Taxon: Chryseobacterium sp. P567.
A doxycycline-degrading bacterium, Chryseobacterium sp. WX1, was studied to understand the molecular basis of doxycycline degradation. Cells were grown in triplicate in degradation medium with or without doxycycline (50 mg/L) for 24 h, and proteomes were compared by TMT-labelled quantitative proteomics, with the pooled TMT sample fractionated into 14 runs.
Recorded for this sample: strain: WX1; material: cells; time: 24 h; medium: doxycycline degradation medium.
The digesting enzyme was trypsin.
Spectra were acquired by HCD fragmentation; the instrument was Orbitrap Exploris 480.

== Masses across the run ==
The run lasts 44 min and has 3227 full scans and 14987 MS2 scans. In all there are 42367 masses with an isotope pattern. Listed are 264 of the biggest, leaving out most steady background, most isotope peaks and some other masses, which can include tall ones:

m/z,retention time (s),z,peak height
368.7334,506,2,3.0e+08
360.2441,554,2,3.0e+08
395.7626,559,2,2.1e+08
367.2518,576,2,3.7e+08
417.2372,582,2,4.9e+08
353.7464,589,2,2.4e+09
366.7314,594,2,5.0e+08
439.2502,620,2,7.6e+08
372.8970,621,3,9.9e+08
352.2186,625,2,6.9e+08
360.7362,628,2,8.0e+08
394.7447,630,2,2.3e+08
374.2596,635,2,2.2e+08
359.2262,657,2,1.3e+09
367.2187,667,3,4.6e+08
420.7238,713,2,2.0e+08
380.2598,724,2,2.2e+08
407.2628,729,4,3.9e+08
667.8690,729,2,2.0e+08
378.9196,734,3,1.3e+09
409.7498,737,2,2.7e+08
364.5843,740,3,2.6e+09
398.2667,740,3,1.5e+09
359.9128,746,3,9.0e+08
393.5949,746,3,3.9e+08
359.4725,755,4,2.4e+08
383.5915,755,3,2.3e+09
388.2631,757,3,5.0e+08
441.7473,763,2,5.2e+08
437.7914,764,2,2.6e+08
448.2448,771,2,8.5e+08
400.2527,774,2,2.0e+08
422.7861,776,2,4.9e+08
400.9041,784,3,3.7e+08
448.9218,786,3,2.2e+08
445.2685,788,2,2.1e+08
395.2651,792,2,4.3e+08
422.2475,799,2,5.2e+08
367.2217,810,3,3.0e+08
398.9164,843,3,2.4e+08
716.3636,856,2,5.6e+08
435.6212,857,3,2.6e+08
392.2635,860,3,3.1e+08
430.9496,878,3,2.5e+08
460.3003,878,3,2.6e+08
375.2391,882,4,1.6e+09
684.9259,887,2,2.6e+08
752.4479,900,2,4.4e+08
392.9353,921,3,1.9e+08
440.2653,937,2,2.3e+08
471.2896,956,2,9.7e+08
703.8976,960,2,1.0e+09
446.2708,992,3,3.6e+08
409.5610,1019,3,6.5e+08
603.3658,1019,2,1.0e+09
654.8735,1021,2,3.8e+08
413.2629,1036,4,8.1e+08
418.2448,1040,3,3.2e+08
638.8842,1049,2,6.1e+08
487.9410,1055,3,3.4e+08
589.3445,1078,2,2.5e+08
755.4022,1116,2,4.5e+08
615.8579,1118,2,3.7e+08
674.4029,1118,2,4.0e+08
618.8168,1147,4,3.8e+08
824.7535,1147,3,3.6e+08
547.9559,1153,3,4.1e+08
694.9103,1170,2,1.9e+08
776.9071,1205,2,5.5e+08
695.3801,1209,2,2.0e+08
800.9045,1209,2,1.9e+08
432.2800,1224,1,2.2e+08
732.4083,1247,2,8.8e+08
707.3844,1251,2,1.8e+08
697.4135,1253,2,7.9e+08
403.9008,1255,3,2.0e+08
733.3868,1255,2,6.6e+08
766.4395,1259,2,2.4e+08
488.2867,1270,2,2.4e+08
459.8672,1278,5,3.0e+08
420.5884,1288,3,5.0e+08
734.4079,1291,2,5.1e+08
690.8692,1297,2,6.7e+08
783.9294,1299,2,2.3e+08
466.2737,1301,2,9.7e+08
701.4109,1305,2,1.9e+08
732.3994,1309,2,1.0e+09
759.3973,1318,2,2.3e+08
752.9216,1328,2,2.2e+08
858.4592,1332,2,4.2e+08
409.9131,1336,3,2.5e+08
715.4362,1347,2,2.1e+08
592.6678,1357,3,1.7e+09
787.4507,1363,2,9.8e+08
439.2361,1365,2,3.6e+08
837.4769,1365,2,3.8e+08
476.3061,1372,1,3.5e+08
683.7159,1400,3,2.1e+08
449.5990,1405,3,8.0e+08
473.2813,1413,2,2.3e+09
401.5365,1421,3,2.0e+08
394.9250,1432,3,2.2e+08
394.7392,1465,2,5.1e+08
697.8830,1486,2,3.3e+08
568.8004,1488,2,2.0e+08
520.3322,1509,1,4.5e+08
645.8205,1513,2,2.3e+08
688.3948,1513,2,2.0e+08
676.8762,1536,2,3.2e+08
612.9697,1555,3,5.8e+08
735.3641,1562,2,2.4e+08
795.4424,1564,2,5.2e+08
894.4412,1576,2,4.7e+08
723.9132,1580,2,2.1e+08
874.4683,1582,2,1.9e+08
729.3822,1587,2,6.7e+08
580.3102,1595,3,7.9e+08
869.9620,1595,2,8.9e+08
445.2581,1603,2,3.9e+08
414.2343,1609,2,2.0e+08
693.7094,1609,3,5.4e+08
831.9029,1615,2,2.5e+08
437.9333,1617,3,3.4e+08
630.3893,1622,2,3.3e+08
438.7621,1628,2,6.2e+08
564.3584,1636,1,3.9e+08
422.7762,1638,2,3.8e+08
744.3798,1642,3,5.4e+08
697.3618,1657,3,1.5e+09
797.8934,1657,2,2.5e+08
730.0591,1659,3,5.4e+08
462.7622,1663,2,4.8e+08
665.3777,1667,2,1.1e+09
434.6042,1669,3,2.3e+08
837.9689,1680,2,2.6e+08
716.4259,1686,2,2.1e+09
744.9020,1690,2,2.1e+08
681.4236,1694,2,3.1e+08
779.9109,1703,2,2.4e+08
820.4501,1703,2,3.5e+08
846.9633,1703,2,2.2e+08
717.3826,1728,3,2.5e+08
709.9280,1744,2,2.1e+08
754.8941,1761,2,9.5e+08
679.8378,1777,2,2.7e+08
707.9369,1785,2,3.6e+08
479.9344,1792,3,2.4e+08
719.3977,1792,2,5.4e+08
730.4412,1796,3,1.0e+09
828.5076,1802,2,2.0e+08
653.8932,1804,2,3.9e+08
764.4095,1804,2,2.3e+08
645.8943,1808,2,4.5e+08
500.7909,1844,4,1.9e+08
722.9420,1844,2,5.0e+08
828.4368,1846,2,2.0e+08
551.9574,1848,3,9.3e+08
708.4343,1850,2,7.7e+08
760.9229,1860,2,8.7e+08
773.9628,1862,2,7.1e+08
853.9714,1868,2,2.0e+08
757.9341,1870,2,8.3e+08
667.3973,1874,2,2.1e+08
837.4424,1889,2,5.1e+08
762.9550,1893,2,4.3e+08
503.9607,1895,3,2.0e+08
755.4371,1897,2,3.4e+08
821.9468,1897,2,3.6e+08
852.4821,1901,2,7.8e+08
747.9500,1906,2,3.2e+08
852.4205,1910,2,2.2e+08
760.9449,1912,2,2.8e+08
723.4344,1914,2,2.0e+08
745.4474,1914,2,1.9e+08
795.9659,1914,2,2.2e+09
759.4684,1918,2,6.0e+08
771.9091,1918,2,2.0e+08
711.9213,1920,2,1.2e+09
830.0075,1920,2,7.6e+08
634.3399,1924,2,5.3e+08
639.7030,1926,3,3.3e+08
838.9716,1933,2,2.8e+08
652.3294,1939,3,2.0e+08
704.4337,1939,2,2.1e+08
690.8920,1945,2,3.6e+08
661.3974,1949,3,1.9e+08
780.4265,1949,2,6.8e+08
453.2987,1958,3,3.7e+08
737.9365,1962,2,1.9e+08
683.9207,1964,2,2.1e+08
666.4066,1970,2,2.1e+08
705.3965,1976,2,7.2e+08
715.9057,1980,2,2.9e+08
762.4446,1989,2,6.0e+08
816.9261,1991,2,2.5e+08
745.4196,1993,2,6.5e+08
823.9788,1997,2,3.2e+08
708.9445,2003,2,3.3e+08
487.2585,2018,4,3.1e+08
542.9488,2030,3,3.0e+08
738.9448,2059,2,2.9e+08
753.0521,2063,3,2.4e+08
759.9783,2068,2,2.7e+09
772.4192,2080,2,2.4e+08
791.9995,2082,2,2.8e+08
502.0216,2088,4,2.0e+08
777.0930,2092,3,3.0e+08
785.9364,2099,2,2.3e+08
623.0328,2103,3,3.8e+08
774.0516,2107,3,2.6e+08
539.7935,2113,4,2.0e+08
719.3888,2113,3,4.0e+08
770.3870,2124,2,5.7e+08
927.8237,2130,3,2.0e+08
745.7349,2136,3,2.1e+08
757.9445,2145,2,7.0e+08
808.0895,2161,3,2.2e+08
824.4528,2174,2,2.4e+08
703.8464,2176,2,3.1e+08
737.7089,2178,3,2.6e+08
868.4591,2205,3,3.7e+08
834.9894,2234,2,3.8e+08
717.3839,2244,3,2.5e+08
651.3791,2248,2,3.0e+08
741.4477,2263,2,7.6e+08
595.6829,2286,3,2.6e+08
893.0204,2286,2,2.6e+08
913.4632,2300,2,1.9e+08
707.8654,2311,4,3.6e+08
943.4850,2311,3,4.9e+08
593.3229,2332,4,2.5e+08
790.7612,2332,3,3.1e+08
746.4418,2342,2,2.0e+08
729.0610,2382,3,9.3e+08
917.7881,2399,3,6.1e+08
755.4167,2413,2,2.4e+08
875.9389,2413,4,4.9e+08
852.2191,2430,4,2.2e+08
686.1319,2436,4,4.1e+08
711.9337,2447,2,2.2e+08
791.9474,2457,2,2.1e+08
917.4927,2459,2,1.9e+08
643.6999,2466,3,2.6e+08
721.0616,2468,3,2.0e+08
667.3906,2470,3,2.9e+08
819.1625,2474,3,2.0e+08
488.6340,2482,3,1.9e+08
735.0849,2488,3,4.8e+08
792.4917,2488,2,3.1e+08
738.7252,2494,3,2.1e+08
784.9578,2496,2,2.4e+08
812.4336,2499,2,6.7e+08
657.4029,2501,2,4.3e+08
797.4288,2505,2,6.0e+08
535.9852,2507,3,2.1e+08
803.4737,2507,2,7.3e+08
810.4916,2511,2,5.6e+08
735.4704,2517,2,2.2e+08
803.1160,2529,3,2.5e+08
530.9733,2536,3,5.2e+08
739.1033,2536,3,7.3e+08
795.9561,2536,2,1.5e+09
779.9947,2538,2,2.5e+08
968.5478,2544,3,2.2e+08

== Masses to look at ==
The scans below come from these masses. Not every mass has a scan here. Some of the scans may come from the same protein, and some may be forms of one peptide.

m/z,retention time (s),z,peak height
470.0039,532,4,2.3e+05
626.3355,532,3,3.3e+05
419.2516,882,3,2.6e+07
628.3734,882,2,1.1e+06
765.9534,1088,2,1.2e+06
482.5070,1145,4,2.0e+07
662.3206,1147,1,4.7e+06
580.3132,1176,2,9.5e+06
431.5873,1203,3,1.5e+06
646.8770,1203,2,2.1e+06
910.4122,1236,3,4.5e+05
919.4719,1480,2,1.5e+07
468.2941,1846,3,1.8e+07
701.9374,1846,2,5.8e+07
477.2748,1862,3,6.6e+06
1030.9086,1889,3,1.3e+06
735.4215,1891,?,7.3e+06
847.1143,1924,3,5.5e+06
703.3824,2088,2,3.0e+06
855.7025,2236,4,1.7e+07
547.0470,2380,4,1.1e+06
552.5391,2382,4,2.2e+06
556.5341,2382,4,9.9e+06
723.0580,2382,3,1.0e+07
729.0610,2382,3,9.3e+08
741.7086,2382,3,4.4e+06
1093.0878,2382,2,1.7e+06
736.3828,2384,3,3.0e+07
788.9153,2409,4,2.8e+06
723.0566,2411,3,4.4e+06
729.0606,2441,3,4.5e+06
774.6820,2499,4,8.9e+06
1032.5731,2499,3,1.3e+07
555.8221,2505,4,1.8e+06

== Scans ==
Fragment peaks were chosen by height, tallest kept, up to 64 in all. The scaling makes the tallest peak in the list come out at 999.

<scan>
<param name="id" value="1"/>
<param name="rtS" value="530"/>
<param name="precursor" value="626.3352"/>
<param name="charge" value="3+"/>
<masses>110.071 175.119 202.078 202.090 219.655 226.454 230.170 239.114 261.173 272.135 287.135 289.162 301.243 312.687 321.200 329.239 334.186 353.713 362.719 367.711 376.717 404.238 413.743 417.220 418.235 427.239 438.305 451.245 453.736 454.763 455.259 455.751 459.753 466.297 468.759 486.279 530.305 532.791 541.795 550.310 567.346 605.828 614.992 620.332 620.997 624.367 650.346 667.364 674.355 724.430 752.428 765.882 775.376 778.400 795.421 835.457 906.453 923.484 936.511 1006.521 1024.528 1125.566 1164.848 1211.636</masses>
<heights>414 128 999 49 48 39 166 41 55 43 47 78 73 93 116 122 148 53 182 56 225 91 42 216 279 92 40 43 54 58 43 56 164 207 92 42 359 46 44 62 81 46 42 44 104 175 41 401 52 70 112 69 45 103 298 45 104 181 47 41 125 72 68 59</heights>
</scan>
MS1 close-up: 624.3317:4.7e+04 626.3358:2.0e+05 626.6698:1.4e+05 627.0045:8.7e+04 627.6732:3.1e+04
Peaks accounted for:
110.07,imm. H
175.12,y1
230.17,whole tag
239.11,internal HT
272.14,y2-NH3
287.14,internal TGQ
289.16,y2
301.24,a1
312.69,b4²⁺
329.24,b1
334.19,y5²⁺
367.71,b5-H2O²⁺
376.72,b5²⁺
417.22,y3
418.24,b6-H2O²⁺
427.24,b6²⁺
438.31,a2
453.74,y7-NH3²⁺
466.30,b2
468.76,b7-H2O²⁺
530.31,y4
532.79,b8-H2O²⁺
541.80,b8²⁺
567.35,b3
605.83,b9²⁺
620.33,prec-H2O³⁺
624.37,b4
667.36,y5
674.36,b10²⁺
724.43,a5
752.43,b5
765.88,y13-H2O²⁺
778.40,y6-NH3
795.42,y6
835.46,b6-H2O
906.45,y7-NH3
923.48,y7
936.51,b7-H2O
1006.52,y8-H2O
1024.53,y8
Peptide: [TMT6plex]-VHTGQTTQQHIQNR
How sure: 0.99

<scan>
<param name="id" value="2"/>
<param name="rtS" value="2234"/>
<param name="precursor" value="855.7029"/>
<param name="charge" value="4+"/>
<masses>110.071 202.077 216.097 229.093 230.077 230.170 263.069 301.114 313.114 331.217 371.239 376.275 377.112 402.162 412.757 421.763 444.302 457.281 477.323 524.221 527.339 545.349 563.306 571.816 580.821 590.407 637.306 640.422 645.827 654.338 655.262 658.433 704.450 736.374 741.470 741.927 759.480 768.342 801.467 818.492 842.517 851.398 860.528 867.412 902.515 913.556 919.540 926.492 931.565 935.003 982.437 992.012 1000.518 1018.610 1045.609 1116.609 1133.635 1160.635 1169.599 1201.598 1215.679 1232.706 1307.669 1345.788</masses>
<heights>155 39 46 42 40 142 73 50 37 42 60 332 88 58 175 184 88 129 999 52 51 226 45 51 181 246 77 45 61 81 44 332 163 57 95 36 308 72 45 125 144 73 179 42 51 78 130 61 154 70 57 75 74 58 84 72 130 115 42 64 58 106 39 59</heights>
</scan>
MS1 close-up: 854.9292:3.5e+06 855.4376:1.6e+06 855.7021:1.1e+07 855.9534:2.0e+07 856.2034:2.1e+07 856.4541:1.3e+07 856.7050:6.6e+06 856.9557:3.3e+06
Peaks accounted for: nothing assigned
Peptide: unassigned

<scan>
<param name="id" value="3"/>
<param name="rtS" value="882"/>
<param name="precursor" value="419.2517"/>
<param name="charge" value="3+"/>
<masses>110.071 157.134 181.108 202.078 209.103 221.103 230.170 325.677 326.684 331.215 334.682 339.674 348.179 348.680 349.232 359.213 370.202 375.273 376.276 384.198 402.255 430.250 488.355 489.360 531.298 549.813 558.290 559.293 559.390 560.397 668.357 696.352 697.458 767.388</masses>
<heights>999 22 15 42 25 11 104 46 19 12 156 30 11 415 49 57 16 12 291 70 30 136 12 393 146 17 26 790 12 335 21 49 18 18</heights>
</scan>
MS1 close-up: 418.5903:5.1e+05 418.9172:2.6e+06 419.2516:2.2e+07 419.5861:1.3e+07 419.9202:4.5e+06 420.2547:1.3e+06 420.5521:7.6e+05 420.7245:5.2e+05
Peaks accounted for:
110.07,imm. H
181.11,internal HA-CO
209.10,internal HA
230.17,whole tag
331.22,a1
339.67,b4-H2O²⁺
348.68,b4²⁺
349.23,y4²⁺
359.21,b1
376.28,y1
384.20,b5²⁺
402.26,a2
430.25,b2
489.36,y2
531.30,a3
559.29,b3
560.40,y3
668.36,a4
696.35,b4
697.46,y4
767.39,b5
Peptide: [TMT6plex]-EAEHALK[TMT6plex]
How sure: 0.99

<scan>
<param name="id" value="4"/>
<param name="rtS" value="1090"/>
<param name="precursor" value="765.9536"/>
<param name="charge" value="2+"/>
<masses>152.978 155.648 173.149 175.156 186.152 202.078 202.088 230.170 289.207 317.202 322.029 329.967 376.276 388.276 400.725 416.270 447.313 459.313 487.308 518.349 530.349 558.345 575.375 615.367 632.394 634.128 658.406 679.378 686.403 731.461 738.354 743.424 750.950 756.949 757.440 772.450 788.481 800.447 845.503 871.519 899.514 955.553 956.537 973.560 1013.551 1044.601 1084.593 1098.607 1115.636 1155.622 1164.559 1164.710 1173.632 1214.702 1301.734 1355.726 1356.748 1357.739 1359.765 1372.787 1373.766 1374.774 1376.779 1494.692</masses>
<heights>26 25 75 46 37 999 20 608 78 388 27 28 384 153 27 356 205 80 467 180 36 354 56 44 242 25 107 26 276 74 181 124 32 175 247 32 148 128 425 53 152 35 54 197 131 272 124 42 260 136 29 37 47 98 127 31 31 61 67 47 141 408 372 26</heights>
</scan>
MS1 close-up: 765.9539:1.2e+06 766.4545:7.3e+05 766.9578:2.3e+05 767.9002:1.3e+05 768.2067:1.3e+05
Peaks accounted for:
230.17,whole tag
289.21,a1
317.20,b1
376.28,y1
388.28,a2
416.27,b2
447.31,y2
459.31,a3
487.31,b3
518.35,y3
530.35,a4
558.35,b4
615.37,y4-NH3
632.39,y4
658.41,a5
686.40,b5
731.46,y5
743.42,b6
756.95,prec-H2O²⁺
757.44,prec-NH3²⁺
772.45,a7
788.48,y6
800.45,b7
845.50,y7
871.52,a8
899.51,b8
956.54,y8-NH3
973.56,y8
1013.55,b9
1044.60,y9
1084.59,b10
1098.61,y10-NH3
1115.64,y10
1155.62,b11
1214.70,y11
Peptide: [TMT6plex]-SVAAQGGVNAAK[TMT6plex]
How sure: 0.99

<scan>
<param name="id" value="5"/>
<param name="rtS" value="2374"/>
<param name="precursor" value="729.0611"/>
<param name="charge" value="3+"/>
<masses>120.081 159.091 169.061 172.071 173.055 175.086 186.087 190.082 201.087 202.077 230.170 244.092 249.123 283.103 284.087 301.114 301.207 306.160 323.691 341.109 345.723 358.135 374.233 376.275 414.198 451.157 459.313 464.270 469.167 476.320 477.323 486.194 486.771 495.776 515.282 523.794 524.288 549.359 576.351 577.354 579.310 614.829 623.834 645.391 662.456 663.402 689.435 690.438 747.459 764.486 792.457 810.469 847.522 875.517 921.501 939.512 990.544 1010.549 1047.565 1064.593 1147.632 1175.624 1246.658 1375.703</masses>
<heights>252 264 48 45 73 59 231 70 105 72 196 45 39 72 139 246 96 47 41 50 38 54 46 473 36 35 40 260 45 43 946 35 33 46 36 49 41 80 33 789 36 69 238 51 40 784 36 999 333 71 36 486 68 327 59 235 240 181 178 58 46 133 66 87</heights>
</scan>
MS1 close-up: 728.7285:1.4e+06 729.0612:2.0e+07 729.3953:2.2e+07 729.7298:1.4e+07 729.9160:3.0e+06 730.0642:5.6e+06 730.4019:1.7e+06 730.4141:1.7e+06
Peaks accounted for:
120.08,imm. F
159.09,imm. W
173.06,internal DG
186.09,internal GQ
201.09,internal AE
230.17,whole tag
244.09,internal QD
301.11,internal GQD
301.21,b1
323.69,y3-NH3²⁺
358.14,internal GQDG
376.28,y1
414.20,internal LGQD
459.31,y2-H2O
464.27,b2
477.32,y2
549.36,a3
577.35,b3
645.39,y3-H2O
663.40,y3
690.44,b4
747.46,b5
792.46,y4-H2O
810.47,y4
847.52,a6
875.52,b6
921.50,y5-H2O
939.51,y5
990.54,b7
1010.55,y6
1047.57,b8
1147.63,a9
1175.62,b9
1246.66,b10
1375.70,b11
Peptide: [TMT6plex]-AYLLGQDGQAEFWTK[TMT6plex]
How sure: 0.99

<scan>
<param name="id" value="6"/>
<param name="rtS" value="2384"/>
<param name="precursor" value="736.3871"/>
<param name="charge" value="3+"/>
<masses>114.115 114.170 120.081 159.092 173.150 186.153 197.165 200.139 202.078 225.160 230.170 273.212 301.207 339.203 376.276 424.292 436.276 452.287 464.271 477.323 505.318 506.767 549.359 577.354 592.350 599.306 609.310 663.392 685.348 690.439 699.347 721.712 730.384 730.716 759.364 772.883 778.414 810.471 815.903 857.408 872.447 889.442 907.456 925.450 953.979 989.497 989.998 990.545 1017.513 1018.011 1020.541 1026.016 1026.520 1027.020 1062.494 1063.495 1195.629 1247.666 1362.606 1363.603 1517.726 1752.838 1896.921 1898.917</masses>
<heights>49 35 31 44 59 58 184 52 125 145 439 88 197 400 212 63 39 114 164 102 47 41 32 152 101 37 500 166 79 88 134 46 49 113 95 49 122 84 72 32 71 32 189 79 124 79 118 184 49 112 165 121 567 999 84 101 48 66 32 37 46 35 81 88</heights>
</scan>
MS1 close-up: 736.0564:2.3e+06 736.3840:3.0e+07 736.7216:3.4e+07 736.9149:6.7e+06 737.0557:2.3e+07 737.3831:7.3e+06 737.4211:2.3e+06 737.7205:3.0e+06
Relative to scan 5, this peptide measures about 21.98 Da heavier. Recurring here: that scan's b1, b2, b3, b4, y1, y2 and y4.
Peaks accounted for:
120.08,imm. F
159.09,imm. W
230.17,whole tag
273.21,a1
301.21,b1
376.28,y1
436.28,a2
464.27,b2
477.32,y2
549.36,a3
577.35,b3
690.44,b4
730.38,prec-H2O³⁺
730.72,prec-NH3³⁺
759.36,y11²⁺
810.47,y4
815.90,y12²⁺
872.45,y13²⁺
953.98,y14²⁺
1195.63,y8
1517.73,y11
Peptide: [TMT6plex]-AYLLGQDGQAEFWTK[TMT6plex] with a sodium ion in place of a proton (+21.982 Da); the site is not settled
How sure: 0.90

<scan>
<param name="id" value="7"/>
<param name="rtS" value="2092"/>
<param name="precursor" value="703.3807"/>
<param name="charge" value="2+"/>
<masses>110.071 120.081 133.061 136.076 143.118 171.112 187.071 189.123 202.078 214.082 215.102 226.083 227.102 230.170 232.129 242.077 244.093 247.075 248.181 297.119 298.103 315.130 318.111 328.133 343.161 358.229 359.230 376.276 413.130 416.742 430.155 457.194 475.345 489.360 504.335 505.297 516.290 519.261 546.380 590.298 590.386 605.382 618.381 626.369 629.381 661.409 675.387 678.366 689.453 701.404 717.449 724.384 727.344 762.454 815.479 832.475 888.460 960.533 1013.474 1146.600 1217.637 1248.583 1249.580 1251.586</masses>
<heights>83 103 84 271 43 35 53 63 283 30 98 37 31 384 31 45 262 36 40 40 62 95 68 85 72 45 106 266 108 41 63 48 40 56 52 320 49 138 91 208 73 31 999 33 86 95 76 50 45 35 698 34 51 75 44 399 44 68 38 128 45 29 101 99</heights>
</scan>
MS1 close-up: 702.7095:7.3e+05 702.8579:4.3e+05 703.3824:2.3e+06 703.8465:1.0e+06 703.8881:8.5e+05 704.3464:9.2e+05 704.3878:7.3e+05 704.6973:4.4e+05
Peaks accounted for:
120.08,imm. F
171.11,y2-H2O
189.12,y2
230.17,whole tag
315.13,internal DQA
343.16,internal VDQ
358.23,b2
430.16,internal DQAD
505.30,b3
590.39,a4
618.38,b4
689.45,a5
717.45,b5
832.48,b6
960.53,b7
1146.60,b9
1217.64,b10
Peptide: [TMT6plex]-GAFIVDQADAVA
How sure: 0.99

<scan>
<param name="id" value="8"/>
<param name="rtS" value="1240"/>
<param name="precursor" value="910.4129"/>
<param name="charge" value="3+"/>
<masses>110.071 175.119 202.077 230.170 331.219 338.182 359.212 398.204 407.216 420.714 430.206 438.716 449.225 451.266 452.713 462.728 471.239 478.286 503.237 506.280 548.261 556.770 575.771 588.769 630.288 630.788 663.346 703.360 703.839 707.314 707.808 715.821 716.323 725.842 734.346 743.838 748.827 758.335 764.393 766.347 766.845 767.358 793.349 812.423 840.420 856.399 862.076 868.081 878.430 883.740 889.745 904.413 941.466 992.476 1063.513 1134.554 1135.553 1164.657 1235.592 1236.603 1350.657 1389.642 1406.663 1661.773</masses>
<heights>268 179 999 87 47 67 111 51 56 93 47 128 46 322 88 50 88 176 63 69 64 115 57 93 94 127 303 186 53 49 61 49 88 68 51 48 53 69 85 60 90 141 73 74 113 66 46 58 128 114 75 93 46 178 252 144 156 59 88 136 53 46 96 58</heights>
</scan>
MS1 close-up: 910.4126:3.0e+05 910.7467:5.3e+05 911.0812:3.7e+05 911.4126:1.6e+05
Peaks accounted for:
110.07,imm. H
175.12,y1
230.17,whole tag
331.22,a1
338.18,y2
359.21,b1
451.27,y3
452.71,b5²⁺
478.29,a2
503.24,b6²⁺
506.28,b2
588.77,b8²⁺
663.35,y5
703.36,b4-CH4SO
703.84,y13²⁺
764.39,y6
767.36,b4
840.42,b5-CH4SO
878.43,y7
904.41,b5
941.47,b6-CH4SO
992.48,y8
1063.51,y9
1134.55,y10
1135.55,y10 iso1
1235.59,y11
1389.64,y13-NH3
1406.66,y13
Peptide: [TMT6plex]-EFM[Oxidation]NHTGNM[Oxidation]GNTAANNTPDLYR
How sure: 0.99

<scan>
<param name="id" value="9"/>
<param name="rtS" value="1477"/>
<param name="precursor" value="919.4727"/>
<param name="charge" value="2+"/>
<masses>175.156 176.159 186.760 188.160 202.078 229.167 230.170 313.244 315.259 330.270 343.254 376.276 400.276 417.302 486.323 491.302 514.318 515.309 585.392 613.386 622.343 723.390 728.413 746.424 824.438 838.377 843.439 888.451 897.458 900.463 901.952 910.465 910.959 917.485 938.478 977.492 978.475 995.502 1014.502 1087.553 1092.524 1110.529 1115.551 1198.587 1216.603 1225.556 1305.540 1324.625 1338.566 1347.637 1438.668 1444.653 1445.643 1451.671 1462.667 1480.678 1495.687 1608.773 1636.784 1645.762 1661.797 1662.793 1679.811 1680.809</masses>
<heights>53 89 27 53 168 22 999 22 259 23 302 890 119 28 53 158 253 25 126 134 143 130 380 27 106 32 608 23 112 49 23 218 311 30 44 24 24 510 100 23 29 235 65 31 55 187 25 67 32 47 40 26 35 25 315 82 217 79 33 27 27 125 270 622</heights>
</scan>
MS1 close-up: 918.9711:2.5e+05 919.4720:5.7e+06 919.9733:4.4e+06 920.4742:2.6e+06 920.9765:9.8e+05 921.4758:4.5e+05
Peaks accounted for:
230.17,whole tag
315.26,a1
343.25,b1
376.28,y1
400.28,b2
486.32,a3
491.30,y2
514.32,b3
585.39,a4
613.39,b4
622.34,y3
723.39,y4
728.41,b5
824.44,y5
843.44,b6
900.46,b7
910.47,prec-H2O²⁺
910.96,prec-NH3²⁺
938.48,y6
977.49,y7-H2O
978.48,y7-NH3
995.50,y7
1014.50,b8
1087.55,a9
1092.52,y8-H2O
1110.53,y8
1115.55,b9
1198.59,b10-H2O
1216.60,b10
1225.56,y9
1324.63,y10
1347.64,b11
1438.67,y11
1444.65,b12-H2O
1445.64,b12-NH3
1462.67,b12
1495.69,y12
Peptide: [TMT6plex]-IGNVDDGNTTMDK[TMT6plex]
How sure: 0.99

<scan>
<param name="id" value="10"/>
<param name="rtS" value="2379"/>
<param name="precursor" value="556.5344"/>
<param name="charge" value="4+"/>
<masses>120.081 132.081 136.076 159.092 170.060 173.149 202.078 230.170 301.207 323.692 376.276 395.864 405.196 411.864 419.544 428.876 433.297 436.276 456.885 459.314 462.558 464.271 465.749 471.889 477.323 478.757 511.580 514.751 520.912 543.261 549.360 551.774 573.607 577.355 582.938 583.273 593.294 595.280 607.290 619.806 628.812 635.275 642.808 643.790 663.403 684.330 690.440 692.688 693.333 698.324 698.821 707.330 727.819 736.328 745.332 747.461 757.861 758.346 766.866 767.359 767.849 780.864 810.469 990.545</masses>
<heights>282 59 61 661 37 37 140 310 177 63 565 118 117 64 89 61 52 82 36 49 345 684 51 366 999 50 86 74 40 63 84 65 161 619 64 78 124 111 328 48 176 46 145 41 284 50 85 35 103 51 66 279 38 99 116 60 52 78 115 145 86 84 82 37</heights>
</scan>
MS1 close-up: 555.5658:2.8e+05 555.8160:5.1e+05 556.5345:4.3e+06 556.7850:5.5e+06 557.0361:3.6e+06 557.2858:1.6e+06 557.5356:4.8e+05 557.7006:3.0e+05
Against scan 5, the neutral mass is about 37.95 Da heavier. Recurring here: scan 5's b2, b3, b4, b5, y1, y2, y3 and y4.
Peaks accounted for:
120.08,imm. F
136.08,imm. Y
159.09,imm. W
230.17,whole tag
301.21,b1
323.69,y3-NH3²⁺
376.28,y1
436.28,a2
459.31,y2-H2O
464.27,b2
477.32,y2
549.36,a3
577.36,b3
663.40,y3
690.44,b4
747.46,b5
758.35,y11-H2O²⁺
810.47,y4
Peptide: [TMT6plex]-AYLLGQDGQAEFWTK[TMT6plex] with a calcium ion in place of two protons (+37.947 Da); the site is not settled
How sure: 0.90

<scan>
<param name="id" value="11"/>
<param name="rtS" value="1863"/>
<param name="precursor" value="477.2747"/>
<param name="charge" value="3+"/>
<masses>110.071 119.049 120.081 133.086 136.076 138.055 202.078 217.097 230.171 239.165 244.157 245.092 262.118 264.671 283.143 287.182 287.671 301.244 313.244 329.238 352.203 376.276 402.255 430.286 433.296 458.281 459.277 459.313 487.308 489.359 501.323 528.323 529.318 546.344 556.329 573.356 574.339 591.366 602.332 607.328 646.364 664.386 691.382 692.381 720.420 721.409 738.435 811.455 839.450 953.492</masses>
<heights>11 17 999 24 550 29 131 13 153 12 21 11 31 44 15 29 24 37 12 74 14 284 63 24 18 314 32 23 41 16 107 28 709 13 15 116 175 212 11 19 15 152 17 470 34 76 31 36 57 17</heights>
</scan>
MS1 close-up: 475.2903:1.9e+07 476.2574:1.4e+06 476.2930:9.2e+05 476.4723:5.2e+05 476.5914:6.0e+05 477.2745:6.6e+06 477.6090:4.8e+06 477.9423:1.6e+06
Peaks accounted for:
120.08,imm. F
136.08,imm. Y
230.17,whole tag
239.17,y2²⁺
262.12,internal FN
287.18,y3-H2O²⁺
287.67,y3-NH3²⁺
301.24,a1
329.24,b1
376.28,y1
430.29,a2
458.28,b2
459.31,y2-H2O
501.32,a3
529.32,b3
573.36,y3-H2O
574.34,y3-NH3
591.37,y3
664.39,a4
692.38,b4
720.42,y4-H2O
721.41,y4-NH3
738.44,y4
811.46,a5
839.45,b5
953.49,b6
Peptide: [TMT6plex]-VEAYFNTK[TMT6plex]
How sure: 0.95

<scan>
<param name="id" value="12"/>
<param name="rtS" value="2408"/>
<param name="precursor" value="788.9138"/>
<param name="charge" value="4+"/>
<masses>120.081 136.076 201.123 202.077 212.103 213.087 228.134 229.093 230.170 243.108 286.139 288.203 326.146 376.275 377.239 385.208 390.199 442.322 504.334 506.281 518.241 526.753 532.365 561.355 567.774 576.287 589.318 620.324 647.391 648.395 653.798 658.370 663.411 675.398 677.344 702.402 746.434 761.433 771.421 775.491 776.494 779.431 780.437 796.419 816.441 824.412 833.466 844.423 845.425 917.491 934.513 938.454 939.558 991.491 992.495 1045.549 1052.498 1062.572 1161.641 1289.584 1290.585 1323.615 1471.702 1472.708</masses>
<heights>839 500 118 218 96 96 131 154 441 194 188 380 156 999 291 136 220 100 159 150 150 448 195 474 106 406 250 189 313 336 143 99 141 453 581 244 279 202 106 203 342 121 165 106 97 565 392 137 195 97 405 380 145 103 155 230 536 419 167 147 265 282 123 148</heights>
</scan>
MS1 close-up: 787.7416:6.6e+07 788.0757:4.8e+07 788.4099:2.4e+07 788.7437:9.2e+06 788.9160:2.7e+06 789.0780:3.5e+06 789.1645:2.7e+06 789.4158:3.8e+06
Peaks accounted for:
120.08,imm. F
201.12,internal TV
228.13,internal LN
229.09,internal NN
230.17,whole tag
243.11,internal NQ
286.14,internal GDI
376.28,y1
377.24,b1
385.21,internal VGDI
504.33,y2
506.28,b2
561.36,y3
620.32,b3
658.37,y4-NH3
675.40,y4
677.34,b4
746.43,y5
796.42,a5
816.44,y6-NH3
824.41,b5
833.47,y6
917.49,y7-NH3
934.51,y7
938.45,b6
1045.55,y8-NH3
1052.50,b7
1062.57,y8
1161.64,y9
1323.62,b10
Peptide: [TMT6plex]-FENGFNNVGDIVLNQTVQTSANGQK[TMT6plex]
How sure: 0.99

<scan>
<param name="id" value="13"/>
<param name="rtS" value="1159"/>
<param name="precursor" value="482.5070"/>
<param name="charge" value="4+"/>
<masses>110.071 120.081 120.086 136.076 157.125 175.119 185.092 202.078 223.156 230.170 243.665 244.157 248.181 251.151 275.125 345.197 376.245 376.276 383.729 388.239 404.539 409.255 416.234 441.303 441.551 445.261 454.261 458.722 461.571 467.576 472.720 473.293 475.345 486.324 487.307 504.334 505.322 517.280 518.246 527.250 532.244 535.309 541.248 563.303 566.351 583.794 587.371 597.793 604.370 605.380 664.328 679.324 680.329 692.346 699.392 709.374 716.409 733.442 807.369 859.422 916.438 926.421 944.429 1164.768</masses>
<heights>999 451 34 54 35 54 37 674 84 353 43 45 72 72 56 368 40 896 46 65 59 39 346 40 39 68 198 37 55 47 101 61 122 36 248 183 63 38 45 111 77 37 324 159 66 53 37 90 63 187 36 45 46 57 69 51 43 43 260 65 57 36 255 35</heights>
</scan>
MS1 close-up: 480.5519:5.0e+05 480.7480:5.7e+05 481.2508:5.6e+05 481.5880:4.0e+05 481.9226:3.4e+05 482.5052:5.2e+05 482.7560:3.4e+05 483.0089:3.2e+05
Peaks accounted for:
110.07,imm. H
120.08,imm. F
223.16,internal HL-CO
230.17,whole tag
244.16,y2-NH3²⁺
251.15,internal HL
275.13,internal HH
345.20,b1
376.28,y1
388.24,a2
416.23,b2
441.55,b9³⁺
472.72,b6²⁺
486.32,y2-H2O
487.31,y2-NH3
504.33,y2
532.24,b7-H2O²⁺
535.31,a3
541.25,b7²⁺
563.30,b3
587.37,y3-H2O
597.79,b8²⁺
605.38,y3
692.35,b4
716.41,y4-NH3
733.44,y4
807.37,b5
916.44,a6
926.42,b6-H2O
944.43,b6
Peptide: [TMT6plex]-DAFEDHHLQTQK[TMT6plex]
How sure: 0.99

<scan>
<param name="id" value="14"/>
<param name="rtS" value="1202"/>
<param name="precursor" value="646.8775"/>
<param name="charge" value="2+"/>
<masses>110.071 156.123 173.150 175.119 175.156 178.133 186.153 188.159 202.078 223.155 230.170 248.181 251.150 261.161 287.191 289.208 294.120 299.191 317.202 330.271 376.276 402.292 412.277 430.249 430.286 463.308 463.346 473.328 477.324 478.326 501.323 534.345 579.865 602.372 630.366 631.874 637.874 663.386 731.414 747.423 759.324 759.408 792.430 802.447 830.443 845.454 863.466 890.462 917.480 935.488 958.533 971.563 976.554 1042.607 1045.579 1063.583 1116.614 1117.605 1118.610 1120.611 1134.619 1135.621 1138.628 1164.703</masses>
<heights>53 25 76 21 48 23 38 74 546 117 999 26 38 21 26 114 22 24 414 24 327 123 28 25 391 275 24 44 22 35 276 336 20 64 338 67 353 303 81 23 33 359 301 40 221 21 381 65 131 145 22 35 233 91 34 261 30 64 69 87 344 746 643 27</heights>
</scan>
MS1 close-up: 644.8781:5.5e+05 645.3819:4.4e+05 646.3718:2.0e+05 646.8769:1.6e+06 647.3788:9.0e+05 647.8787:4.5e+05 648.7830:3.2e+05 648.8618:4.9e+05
Peaks accounted for:
230.17,whole tag
289.21,a1
317.20,b1
376.28,y1
402.29,a2
412.28,b2-H2O
430.29,b2
463.31,y2
473.33,a3
501.32,b3
534.35,y3
602.37,a4
630.37,b4
637.87,prec-H2O²⁺
663.39,y4
731.41,a5
759.41,b5
792.43,y5
802.45,a6
830.44,b6
845.45,y6-H2O
863.47,y6
917.48,b7
958.53,y7-H2O
976.55,y7
Peptide: [TMT6plex]-SLAEEASK[TMT6plex]
How sure: 0.99

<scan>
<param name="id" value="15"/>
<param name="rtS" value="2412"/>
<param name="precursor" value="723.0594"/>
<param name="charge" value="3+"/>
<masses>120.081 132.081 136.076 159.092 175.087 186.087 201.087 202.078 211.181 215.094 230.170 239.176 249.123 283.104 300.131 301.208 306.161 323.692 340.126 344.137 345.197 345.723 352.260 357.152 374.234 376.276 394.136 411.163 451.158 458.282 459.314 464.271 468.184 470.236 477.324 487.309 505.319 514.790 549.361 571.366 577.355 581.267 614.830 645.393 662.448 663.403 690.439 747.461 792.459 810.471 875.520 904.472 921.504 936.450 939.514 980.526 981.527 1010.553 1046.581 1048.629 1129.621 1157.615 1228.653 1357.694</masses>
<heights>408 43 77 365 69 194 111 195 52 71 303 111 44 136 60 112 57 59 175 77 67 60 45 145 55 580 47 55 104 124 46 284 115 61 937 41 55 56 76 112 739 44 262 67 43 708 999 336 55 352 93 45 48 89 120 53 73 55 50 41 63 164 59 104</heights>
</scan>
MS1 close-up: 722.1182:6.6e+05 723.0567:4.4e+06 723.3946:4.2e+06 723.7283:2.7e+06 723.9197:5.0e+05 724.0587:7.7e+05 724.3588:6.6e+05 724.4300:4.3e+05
Relative to scan 5, the neutral mass is about 18.01 Da lighter. Recurring here: that scan's b5, b6, y1, y2, y3, y4, y5 and y6. Moved by the same mass: that scan's b9 to 1157.62, b10 to 1228.65, b11 to 1357.69.
Peaks accounted for:
120.08,imm. F
136.08,imm. Y
159.09,imm. W
186.09,internal GQ
201.09,internal AE
230.17,whole tag
283.10,internal GQD[Dehydrated]
301.21,b1
323.69,y3-NH3²⁺
340.13,internal GQD[Dehydrated]G
376.28,y1
411.16,internal QD[Dehydrated]GQ
459.31,y2-H2O
464.27,b2
477.32,y2
549.36,a3
577.36,b3
645.39,y3-H2O
662.45,a4
663.40,y3
690.44,b4
747.46,b5
792.46,y4-H2O
810.47,y4
875.52,b6
921.50,y5-H2O
939.51,y5
1010.55,y6
1129.62,a9
1157.62,b9
1228.65,b10
1357.69,b11
Peptide: [TMT6plex]-AYLLGQD[Dehydrated]GQAEFWTK[TMT6plex]
How sure: 0.85
Could also be: other, probability 0.15

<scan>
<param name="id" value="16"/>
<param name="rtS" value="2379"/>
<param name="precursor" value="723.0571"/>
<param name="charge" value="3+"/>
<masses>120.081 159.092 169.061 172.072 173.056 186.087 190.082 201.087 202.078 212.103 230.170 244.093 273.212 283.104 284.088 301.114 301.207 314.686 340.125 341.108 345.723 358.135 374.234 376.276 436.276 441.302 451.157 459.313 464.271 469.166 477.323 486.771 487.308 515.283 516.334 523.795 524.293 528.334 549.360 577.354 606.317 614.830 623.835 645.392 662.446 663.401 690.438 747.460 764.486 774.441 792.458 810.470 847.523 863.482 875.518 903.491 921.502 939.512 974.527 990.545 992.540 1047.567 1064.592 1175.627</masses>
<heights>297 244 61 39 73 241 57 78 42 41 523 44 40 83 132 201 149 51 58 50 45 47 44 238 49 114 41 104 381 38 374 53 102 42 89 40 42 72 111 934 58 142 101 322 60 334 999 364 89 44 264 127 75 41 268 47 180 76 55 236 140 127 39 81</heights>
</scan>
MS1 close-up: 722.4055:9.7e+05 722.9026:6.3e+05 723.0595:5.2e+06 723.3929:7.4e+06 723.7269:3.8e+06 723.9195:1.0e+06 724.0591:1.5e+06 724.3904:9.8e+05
Peaks accounted for: nothing assigned
Peptide: unassigned

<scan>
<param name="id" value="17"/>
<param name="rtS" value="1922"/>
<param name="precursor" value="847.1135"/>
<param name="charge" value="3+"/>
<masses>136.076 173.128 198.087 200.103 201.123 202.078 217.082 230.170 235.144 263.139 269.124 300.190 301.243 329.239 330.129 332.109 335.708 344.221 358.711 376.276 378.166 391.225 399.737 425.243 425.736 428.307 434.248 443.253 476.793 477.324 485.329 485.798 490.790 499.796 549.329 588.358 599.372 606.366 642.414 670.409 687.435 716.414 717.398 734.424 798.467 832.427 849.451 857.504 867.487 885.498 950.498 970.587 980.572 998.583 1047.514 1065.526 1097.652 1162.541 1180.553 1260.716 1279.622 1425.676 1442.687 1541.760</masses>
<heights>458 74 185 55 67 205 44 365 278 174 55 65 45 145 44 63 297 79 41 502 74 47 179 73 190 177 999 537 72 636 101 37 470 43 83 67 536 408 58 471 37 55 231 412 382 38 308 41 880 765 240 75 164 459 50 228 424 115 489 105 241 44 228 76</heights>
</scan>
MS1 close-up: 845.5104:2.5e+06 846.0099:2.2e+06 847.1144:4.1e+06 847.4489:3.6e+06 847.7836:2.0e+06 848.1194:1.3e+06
Peaks accounted for:
136.08,imm. Y
173.13,internal SI-CO
200.10,internal AQ
201.12,internal SI
217.08,internal DT
230.17,whole tag
235.14,internal VY-CO
263.14,internal VY
300.19,internal SIV
301.24,a1
329.24,b1
330.13,internal VDD
332.11,internal DDT
358.71,y4-H2O²⁺
376.28,y1
378.17,internal YVD
428.31,b2
477.32,y2
485.33,b3
588.36,y3-H2O
599.37,b4
606.37,y3
642.41,a5
670.41,b5
716.41,y4-H2O
717.40,y4-NH3
734.42,y4
798.47,b6
832.43,y5-NH3
849.45,y5
857.50,a7
867.49,b7-H2O
885.50,b7
950.50,y6
970.59,a8
980.57,b8-H2O
998.58,b8
1047.51,y7-H2O
1065.53,y7
1097.65,b9
1162.54,y8-H2O
1180.55,y8
1260.72,b10
1279.62,y9
1442.69,y10
1541.76,y11
Peptide: [TMT6plex]-VVGNAQSIVYVDDTDQETK[TMT6plex]
How sure: 0.99

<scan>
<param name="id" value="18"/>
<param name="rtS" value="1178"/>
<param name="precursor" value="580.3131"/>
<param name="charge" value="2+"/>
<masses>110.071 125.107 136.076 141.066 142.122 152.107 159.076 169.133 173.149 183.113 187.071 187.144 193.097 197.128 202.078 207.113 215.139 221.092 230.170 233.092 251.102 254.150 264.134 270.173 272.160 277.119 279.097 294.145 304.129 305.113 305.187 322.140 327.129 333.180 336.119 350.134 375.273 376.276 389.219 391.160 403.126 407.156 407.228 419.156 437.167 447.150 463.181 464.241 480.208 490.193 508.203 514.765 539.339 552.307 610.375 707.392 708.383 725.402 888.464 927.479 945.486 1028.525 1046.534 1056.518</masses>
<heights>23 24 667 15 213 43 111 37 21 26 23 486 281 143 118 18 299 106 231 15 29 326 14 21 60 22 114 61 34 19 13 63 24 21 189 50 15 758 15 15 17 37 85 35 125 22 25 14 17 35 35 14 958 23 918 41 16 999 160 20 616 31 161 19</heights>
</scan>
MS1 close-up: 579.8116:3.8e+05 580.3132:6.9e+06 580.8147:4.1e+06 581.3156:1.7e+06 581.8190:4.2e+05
Peaks accounted for:
136.08,imm. Y
141.07,internal TG-H2O
159.08,internal TG
187.07,internal DA
187.14,a2
193.10,internal GY-CO
197.13,b2-H2O
215.14,b2
221.09,internal GY
230.17,whole tag
251.10,internal YD-CO
254.15,b3-H2O
272.16,b3
279.10,internal YD
304.13,internal TGY-H2O
322.14,internal TGY
336.12,internal GYD
350.13,internal YDA
376.28,y1
407.16,internal GYDA
437.17,internal TGYD
464.24,y6-H2O²⁺
514.77,y7-H2O²⁺
539.34,y2
610.38,y3
707.39,y4-H2O
725.40,y4
888.46,y5
927.48,y6-H2O
945.49,y6
1028.53,y7-H2O
1046.53,y7
Peptide: ITGYDAYK[TMT6plex]
How sure: 0.99

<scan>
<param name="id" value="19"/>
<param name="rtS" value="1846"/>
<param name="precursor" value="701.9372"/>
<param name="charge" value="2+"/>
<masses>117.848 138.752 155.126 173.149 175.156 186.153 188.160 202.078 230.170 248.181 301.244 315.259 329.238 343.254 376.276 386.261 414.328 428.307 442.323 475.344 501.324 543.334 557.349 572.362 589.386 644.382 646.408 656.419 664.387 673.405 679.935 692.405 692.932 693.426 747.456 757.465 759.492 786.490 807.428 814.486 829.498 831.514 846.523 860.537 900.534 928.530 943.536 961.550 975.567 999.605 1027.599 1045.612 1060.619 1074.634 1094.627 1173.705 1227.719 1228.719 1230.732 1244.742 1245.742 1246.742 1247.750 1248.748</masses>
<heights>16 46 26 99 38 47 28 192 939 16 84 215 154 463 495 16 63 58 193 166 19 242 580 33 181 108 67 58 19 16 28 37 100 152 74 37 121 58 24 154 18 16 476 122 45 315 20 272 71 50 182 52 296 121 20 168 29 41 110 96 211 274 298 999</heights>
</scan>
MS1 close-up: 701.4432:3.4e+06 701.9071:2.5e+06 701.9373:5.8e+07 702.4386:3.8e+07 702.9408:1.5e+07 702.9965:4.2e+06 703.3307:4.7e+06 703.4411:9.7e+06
Peaks accounted for:
230.17,whole tag
301.24,a1
329.24,b1
376.28,y1
428.31,b2
475.34,y2
543.33,b3
572.36,y3-NH3
589.39,y3
646.41,y4
656.42,b4
692.93,prec-H2O²⁺
693.43,prec-NH3²⁺
747.46,y5
757.47,b5
786.49,a6
814.49,b6
860.54,y6
900.53,a7
928.53,b7
975.57,y7
999.61,a8
1027.60,b8
1074.63,y8
Peptide: [TMT6plex]-VVDLTGNVK[TMT6plex]
How sure: 0.99

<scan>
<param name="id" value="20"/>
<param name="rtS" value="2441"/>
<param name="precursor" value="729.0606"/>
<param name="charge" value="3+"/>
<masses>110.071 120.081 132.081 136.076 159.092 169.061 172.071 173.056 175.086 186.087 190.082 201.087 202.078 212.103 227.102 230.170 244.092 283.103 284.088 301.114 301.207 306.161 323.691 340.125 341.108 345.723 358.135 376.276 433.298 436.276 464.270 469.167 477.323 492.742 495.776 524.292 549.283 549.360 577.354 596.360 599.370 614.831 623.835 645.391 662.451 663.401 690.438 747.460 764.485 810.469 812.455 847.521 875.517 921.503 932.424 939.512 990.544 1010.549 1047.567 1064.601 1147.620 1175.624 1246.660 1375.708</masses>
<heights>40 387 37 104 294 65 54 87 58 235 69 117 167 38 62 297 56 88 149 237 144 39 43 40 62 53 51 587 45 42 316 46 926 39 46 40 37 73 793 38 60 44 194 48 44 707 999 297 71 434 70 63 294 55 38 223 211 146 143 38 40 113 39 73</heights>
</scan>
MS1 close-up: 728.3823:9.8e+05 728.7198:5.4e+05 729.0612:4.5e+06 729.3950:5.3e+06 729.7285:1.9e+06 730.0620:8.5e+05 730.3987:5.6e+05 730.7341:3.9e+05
The same precursor as scan 5. The peaks in common include that scan's b10, b11, y1, y2, y3, y4, y5 and y6.
Peaks accounted for:
120.08,imm. F
136.08,imm. Y
159.09,imm. W
173.06,internal DG
186.09,internal GQ
201.09,internal AE
230.17,whole tag
244.09,internal QD
301.11,internal GQD
301.21,b1
323.69,y3-NH3²⁺
358.14,internal GQDG
376.28,y1
436.28,a2
464.27,b2
477.32,y2
549.36,a3
577.35,b3
645.39,y3-H2O
663.40,y3
690.44,b4
747.46,b5
810.47,y4
847.52,a6
875.52,b6
921.50,y5-H2O
939.51,y5
990.54,b7
1010.55,y6
1047.57,b8
1175.62,b9
1246.66,b10
1375.71,b11
Peptide: [TMT6plex]-AYLLGQDGQAEFWTK[TMT6plex]
How sure: 0.99

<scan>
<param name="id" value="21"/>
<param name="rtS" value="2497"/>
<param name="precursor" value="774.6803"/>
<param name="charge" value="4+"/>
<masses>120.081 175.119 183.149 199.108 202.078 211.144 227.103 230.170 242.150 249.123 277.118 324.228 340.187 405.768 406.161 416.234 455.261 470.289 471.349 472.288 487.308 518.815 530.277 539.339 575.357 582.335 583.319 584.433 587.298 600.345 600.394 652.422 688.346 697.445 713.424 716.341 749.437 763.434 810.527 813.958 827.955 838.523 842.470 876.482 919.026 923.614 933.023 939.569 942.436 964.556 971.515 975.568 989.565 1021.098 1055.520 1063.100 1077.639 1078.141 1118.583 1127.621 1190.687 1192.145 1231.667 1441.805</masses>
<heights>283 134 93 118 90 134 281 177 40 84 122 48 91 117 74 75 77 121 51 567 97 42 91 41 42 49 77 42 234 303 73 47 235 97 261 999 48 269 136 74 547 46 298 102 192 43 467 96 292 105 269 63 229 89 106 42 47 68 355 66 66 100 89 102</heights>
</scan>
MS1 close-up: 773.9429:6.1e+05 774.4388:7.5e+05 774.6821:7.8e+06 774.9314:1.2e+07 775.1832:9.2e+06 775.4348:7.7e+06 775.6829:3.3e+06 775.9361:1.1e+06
Peaks accounted for:
120.08,imm. F
175.12,y1
183.15,internal PL-CO
199.11,internal PT
211.14,internal PL
227.10,internal EP
230.17,whole tag
242.15,internal IQ
249.12,internal FE-CO
277.12,internal FE
324.23,internal PLI
340.19,internal PEL
406.16,internal FEE
416.23,b2
455.26,y4-NH3
471.35,internal IK[TMT6plex]
472.29,y4
487.31,internal K[TMT6plex]E
530.28,b3
582.34,y5-H2O
583.32,y5-NH3
584.43,internal LIK[TMT6plex]
587.30,b4
600.35,y5
600.39,internal IK[TMT6plex]E
688.35,a5
697.45,internal IK[TMT6plex]EP
713.42,y6
716.34,b5
763.43,b10²⁺
810.53,internal PELIK[TMT6plex]
827.96,b11²⁺
842.47,y7
876.48,b12²⁺
933.02,b13²⁺
939.57,internal PELIK[TMT6plex]E
942.44,b7
964.56,y14²⁺
971.52,y8
989.57,b14²⁺
1021.10,y15²⁺
1055.52,b8
1063.10,b15²⁺
1077.64,y16²⁺
1078.14,y16²⁺ iso1
1118.58,y9
1127.62,b16²⁺
1190.69,y18²⁺
1192.15,b17²⁺
1231.67,y10
1441.81,y12
Peptide: [TMT6plex]-GENGEPELIK[TMT6plex]EPLIFEEIQPTVR
How sure: 0.99

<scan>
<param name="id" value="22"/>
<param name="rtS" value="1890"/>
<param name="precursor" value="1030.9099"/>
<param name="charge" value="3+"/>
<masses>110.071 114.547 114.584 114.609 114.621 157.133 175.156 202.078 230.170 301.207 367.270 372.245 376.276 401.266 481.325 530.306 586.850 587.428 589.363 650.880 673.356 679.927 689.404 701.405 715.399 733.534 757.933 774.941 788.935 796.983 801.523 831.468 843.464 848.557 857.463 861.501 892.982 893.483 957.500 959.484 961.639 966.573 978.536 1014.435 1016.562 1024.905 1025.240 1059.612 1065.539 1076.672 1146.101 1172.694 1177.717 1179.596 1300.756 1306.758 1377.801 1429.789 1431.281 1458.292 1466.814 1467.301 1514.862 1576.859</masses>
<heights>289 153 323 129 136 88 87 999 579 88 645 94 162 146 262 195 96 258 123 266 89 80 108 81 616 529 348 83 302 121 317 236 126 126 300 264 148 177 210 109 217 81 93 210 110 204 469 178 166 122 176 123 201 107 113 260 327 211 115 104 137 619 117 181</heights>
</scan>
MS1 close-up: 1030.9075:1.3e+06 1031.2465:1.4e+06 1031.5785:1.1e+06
Peaks accounted for:
110.07,imm. H
230.17,whole tag
367.27,y2²⁺
376.28,y1
401.27,b3²⁺
481.33,y4²⁺
530.31,b5²⁺
586.85,b6²⁺
587.43,b1
589.36,y6²⁺
650.88,b7²⁺
689.40,y8²⁺
701.41,internal DLDK[TMT6plex]
715.40,b8²⁺
733.53,y2
757.93,y9²⁺
788.94,b9²⁺
801.52,b3
831.47,y10²⁺
848.56,y3
857.46,b10²⁺
892.98,b11²⁺
893.48,b11²⁺ iso1
957.50,b12²⁺
961.64,y4
1016.56,y13²⁺
1024.91,prec-H2O³⁺
1025.24,prec-NH3³⁺
1059.61,b5
1065.54,b14²⁺
1076.67,y5
1172.69,b6
1177.72,y6
1179.60,b16²⁺
1300.76,b7
1306.76,y7
1377.80,y8
1429.79,b8
1514.86,y9
1576.86,b9
Peptide: [TMT6plex]-K[TMT6plex]VDEEIQEFHAETDLDK[TMT6plex]K[TMT6plex]
How sure: 0.99

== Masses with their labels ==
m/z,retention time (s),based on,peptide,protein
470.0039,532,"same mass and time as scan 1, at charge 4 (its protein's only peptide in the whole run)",[TMT6plex]-VHTGQTTQQHIQNR,AraC family transcriptional regulator (A0A411DLD3) (rests on one peptide)
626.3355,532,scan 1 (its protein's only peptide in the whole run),[TMT6plex]-VHTGQTTQQHIQNR,AraC family transcriptional regulator (A0A411DLD3) (rests on one peptide)
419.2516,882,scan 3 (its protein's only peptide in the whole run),[TMT6plex]-EAEHALK[TMT6plex],Tetratricopeptide repeat protein (A0A411DST0) (rests on one peptide)
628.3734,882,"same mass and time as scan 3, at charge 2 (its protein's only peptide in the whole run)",[TMT6plex]-EAEHALK[TMT6plex],Tetratricopeptide repeat protein (A0A411DST0) (rests on one peptide)
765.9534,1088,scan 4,[TMT6plex]-SVAAQGGVNAAK[TMT6plex],succinate dehydrogenase (A0A411DJG2)
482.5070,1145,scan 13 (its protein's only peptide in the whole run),[TMT6plex]-DAFEDHHLQTQK[TMT6plex],Ferritin-like domain-containing protein (A0AAD0YR60) (rests on one peptide)
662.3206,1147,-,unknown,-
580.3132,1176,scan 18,ITGYDAYK[TMT6plex],succinate dehydrogenase (A0A411DJG2)
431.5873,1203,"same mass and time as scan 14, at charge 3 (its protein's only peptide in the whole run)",[TMT6plex]-SLAEEASK[TMT6plex],coaBC (rests on one peptide)
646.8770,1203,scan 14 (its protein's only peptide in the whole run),[TMT6plex]-SLAEEASK[TMT6plex],coaBC (rests on one peptide)
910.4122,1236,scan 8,[TMT6plex]-EFM[Oxidation]NHTGNM[Oxidation]GNTAANNTPDLYR,Copper-binding protein MbnP-like domain-containing protein (A0A411DNM6)
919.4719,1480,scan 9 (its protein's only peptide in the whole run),[TMT6plex]-IGNVDDGNTTMDK[TMT6plex],fusA (rests on one peptide)
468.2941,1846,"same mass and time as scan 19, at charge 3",[TMT6plex]-VVDLTGNVK[TMT6plex],Organic solvent tolerance protein OstA (A0A411DJX8)
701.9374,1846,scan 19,[TMT6plex]-VVDLTGNVK[TMT6plex],Organic solvent tolerance protein OstA (A0A411DJX8)
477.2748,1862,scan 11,[TMT6plex]-VEAYFNTK[TMT6plex],Organic solvent tolerance protein OstA (A0A411DJX8)
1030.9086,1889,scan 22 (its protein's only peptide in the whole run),[TMT6plex]-K[TMT6plex]VDEEIQEFHAETDLDK[TMT6plex]K[TMT6plex],Nucleoside triphosphate pyrophosphohydrolase (A0A411DPK4) (rests on one peptide)
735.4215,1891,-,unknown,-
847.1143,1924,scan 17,[TMT6plex]-VVGNAQSIVYVDDTDQETK[TMT6plex],Organic solvent tolerance protein OstA (A0A411DJX8)
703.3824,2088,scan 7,[TMT6plex]-GAFIVDQADAVA,Copper-binding protein MbnP-like domain-containing protein (A0A411DNM6)
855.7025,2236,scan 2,unknown,-
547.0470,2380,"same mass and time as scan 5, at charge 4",[TMT6plex]-AYLLGQDGQAEFWTK[TMT6plex],Copper-binding protein MbnP-like domain-containing protein (A0A411DNM6)
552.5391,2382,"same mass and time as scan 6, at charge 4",[TMT6plex]-AYLLGQDGQAEFWTK[TMT6plex] with a sodium ion in place of a proton (+21.982 Da); the site is not settled,Copper-binding protein MbnP-like domain-containing protein (A0A411DNM6)
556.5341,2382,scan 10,[TMT6plex]-AYLLGQDGQAEFWTK[TMT6plex] with a calcium ion in place of two protons (+37.947 Da); the site is not settled,Copper-binding protein MbnP-like domain-containing protein (A0A411DNM6)
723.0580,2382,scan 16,unknown,-
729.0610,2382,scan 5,[TMT6plex]-AYLLGQDGQAEFWTK[TMT6plex],Copper-binding protein MbnP-like domain-containing protein (A0A411DNM6)
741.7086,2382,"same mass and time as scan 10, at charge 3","[TMT6plex]-AYLLGQDGQAEFWTK[TMT6plex] and a calcium ion in place of two protons (+37.947 Da), position not fixed by the fragments",Copper-binding protein MbnP-like domain-containing protein (A0A411DNM6)
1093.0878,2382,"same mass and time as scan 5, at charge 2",[TMT6plex]-AYLLGQDGQAEFWTK[TMT6plex],Copper-binding protein MbnP-like domain-containing protein (A0A411DNM6)
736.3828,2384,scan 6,"[TMT6plex]-AYLLGQDGQAEFWTK[TMT6plex] and a sodium ion in place of a proton (+21.982 Da), position not fixed by the fragments",Copper-binding protein MbnP-like domain-containing protein (A0A411DNM6)
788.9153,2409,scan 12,[TMT6plex]-FENGFNNVGDIVLNQTVQTSANGQK[TMT6plex],Copper-binding protein MbnP-like domain-containing protein (A0A411DNM6)
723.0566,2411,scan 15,[TMT6plex]-AYLLGQD[Dehydrated]GQAEFWTK[TMT6plex],Copper-binding protein MbnP-like domain-containing protein (A0A411DNM6)
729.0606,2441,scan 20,[TMT6plex]-AYLLGQDGQAEFWTK[TMT6plex],Copper-binding protein MbnP-like domain-containing protein (A0A411DNM6)
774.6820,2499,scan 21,[TMT6plex]-GENGEPELIK[TMT6plex]EPLIFEEIQPTVR,succinate dehydrogenase (A0A411DJG2)
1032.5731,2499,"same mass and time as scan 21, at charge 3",[TMT6plex]-GENGEPELIK[TMT6plex]EPLIFEEIQPTVR,succinate dehydrogenase (A0A411DJG2)
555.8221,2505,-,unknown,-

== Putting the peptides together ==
- Scans 4, 18 and 21: 3 peptides of succinate dehydrogenase (EU348_04610, A0A411DJG2, Chryseobacterium indologenes). These scans cover residues 73-84, 384-391 and 613-635 of its 638 residues.
- Scans 5, 6, 7, 8, 10, 12, 15 and 20: 4 peptides of Copper-binding protein MbnP-like domain-containing protein (EU348_12590, A0A411DNM6, Chryseobacterium indologenes). These scans cover residues 43-67, 100-111, 139-153 and 184-205 of its 276 residues.
- Scans 11, 17 and 19: 3 peptides of Organic solvent tolerance protein OstA (EU348_05495, A0A411DJX8, Chryseobacterium indologenes). These scans cover residues 181-189, 394-401 and 451-469 of its 579 residues.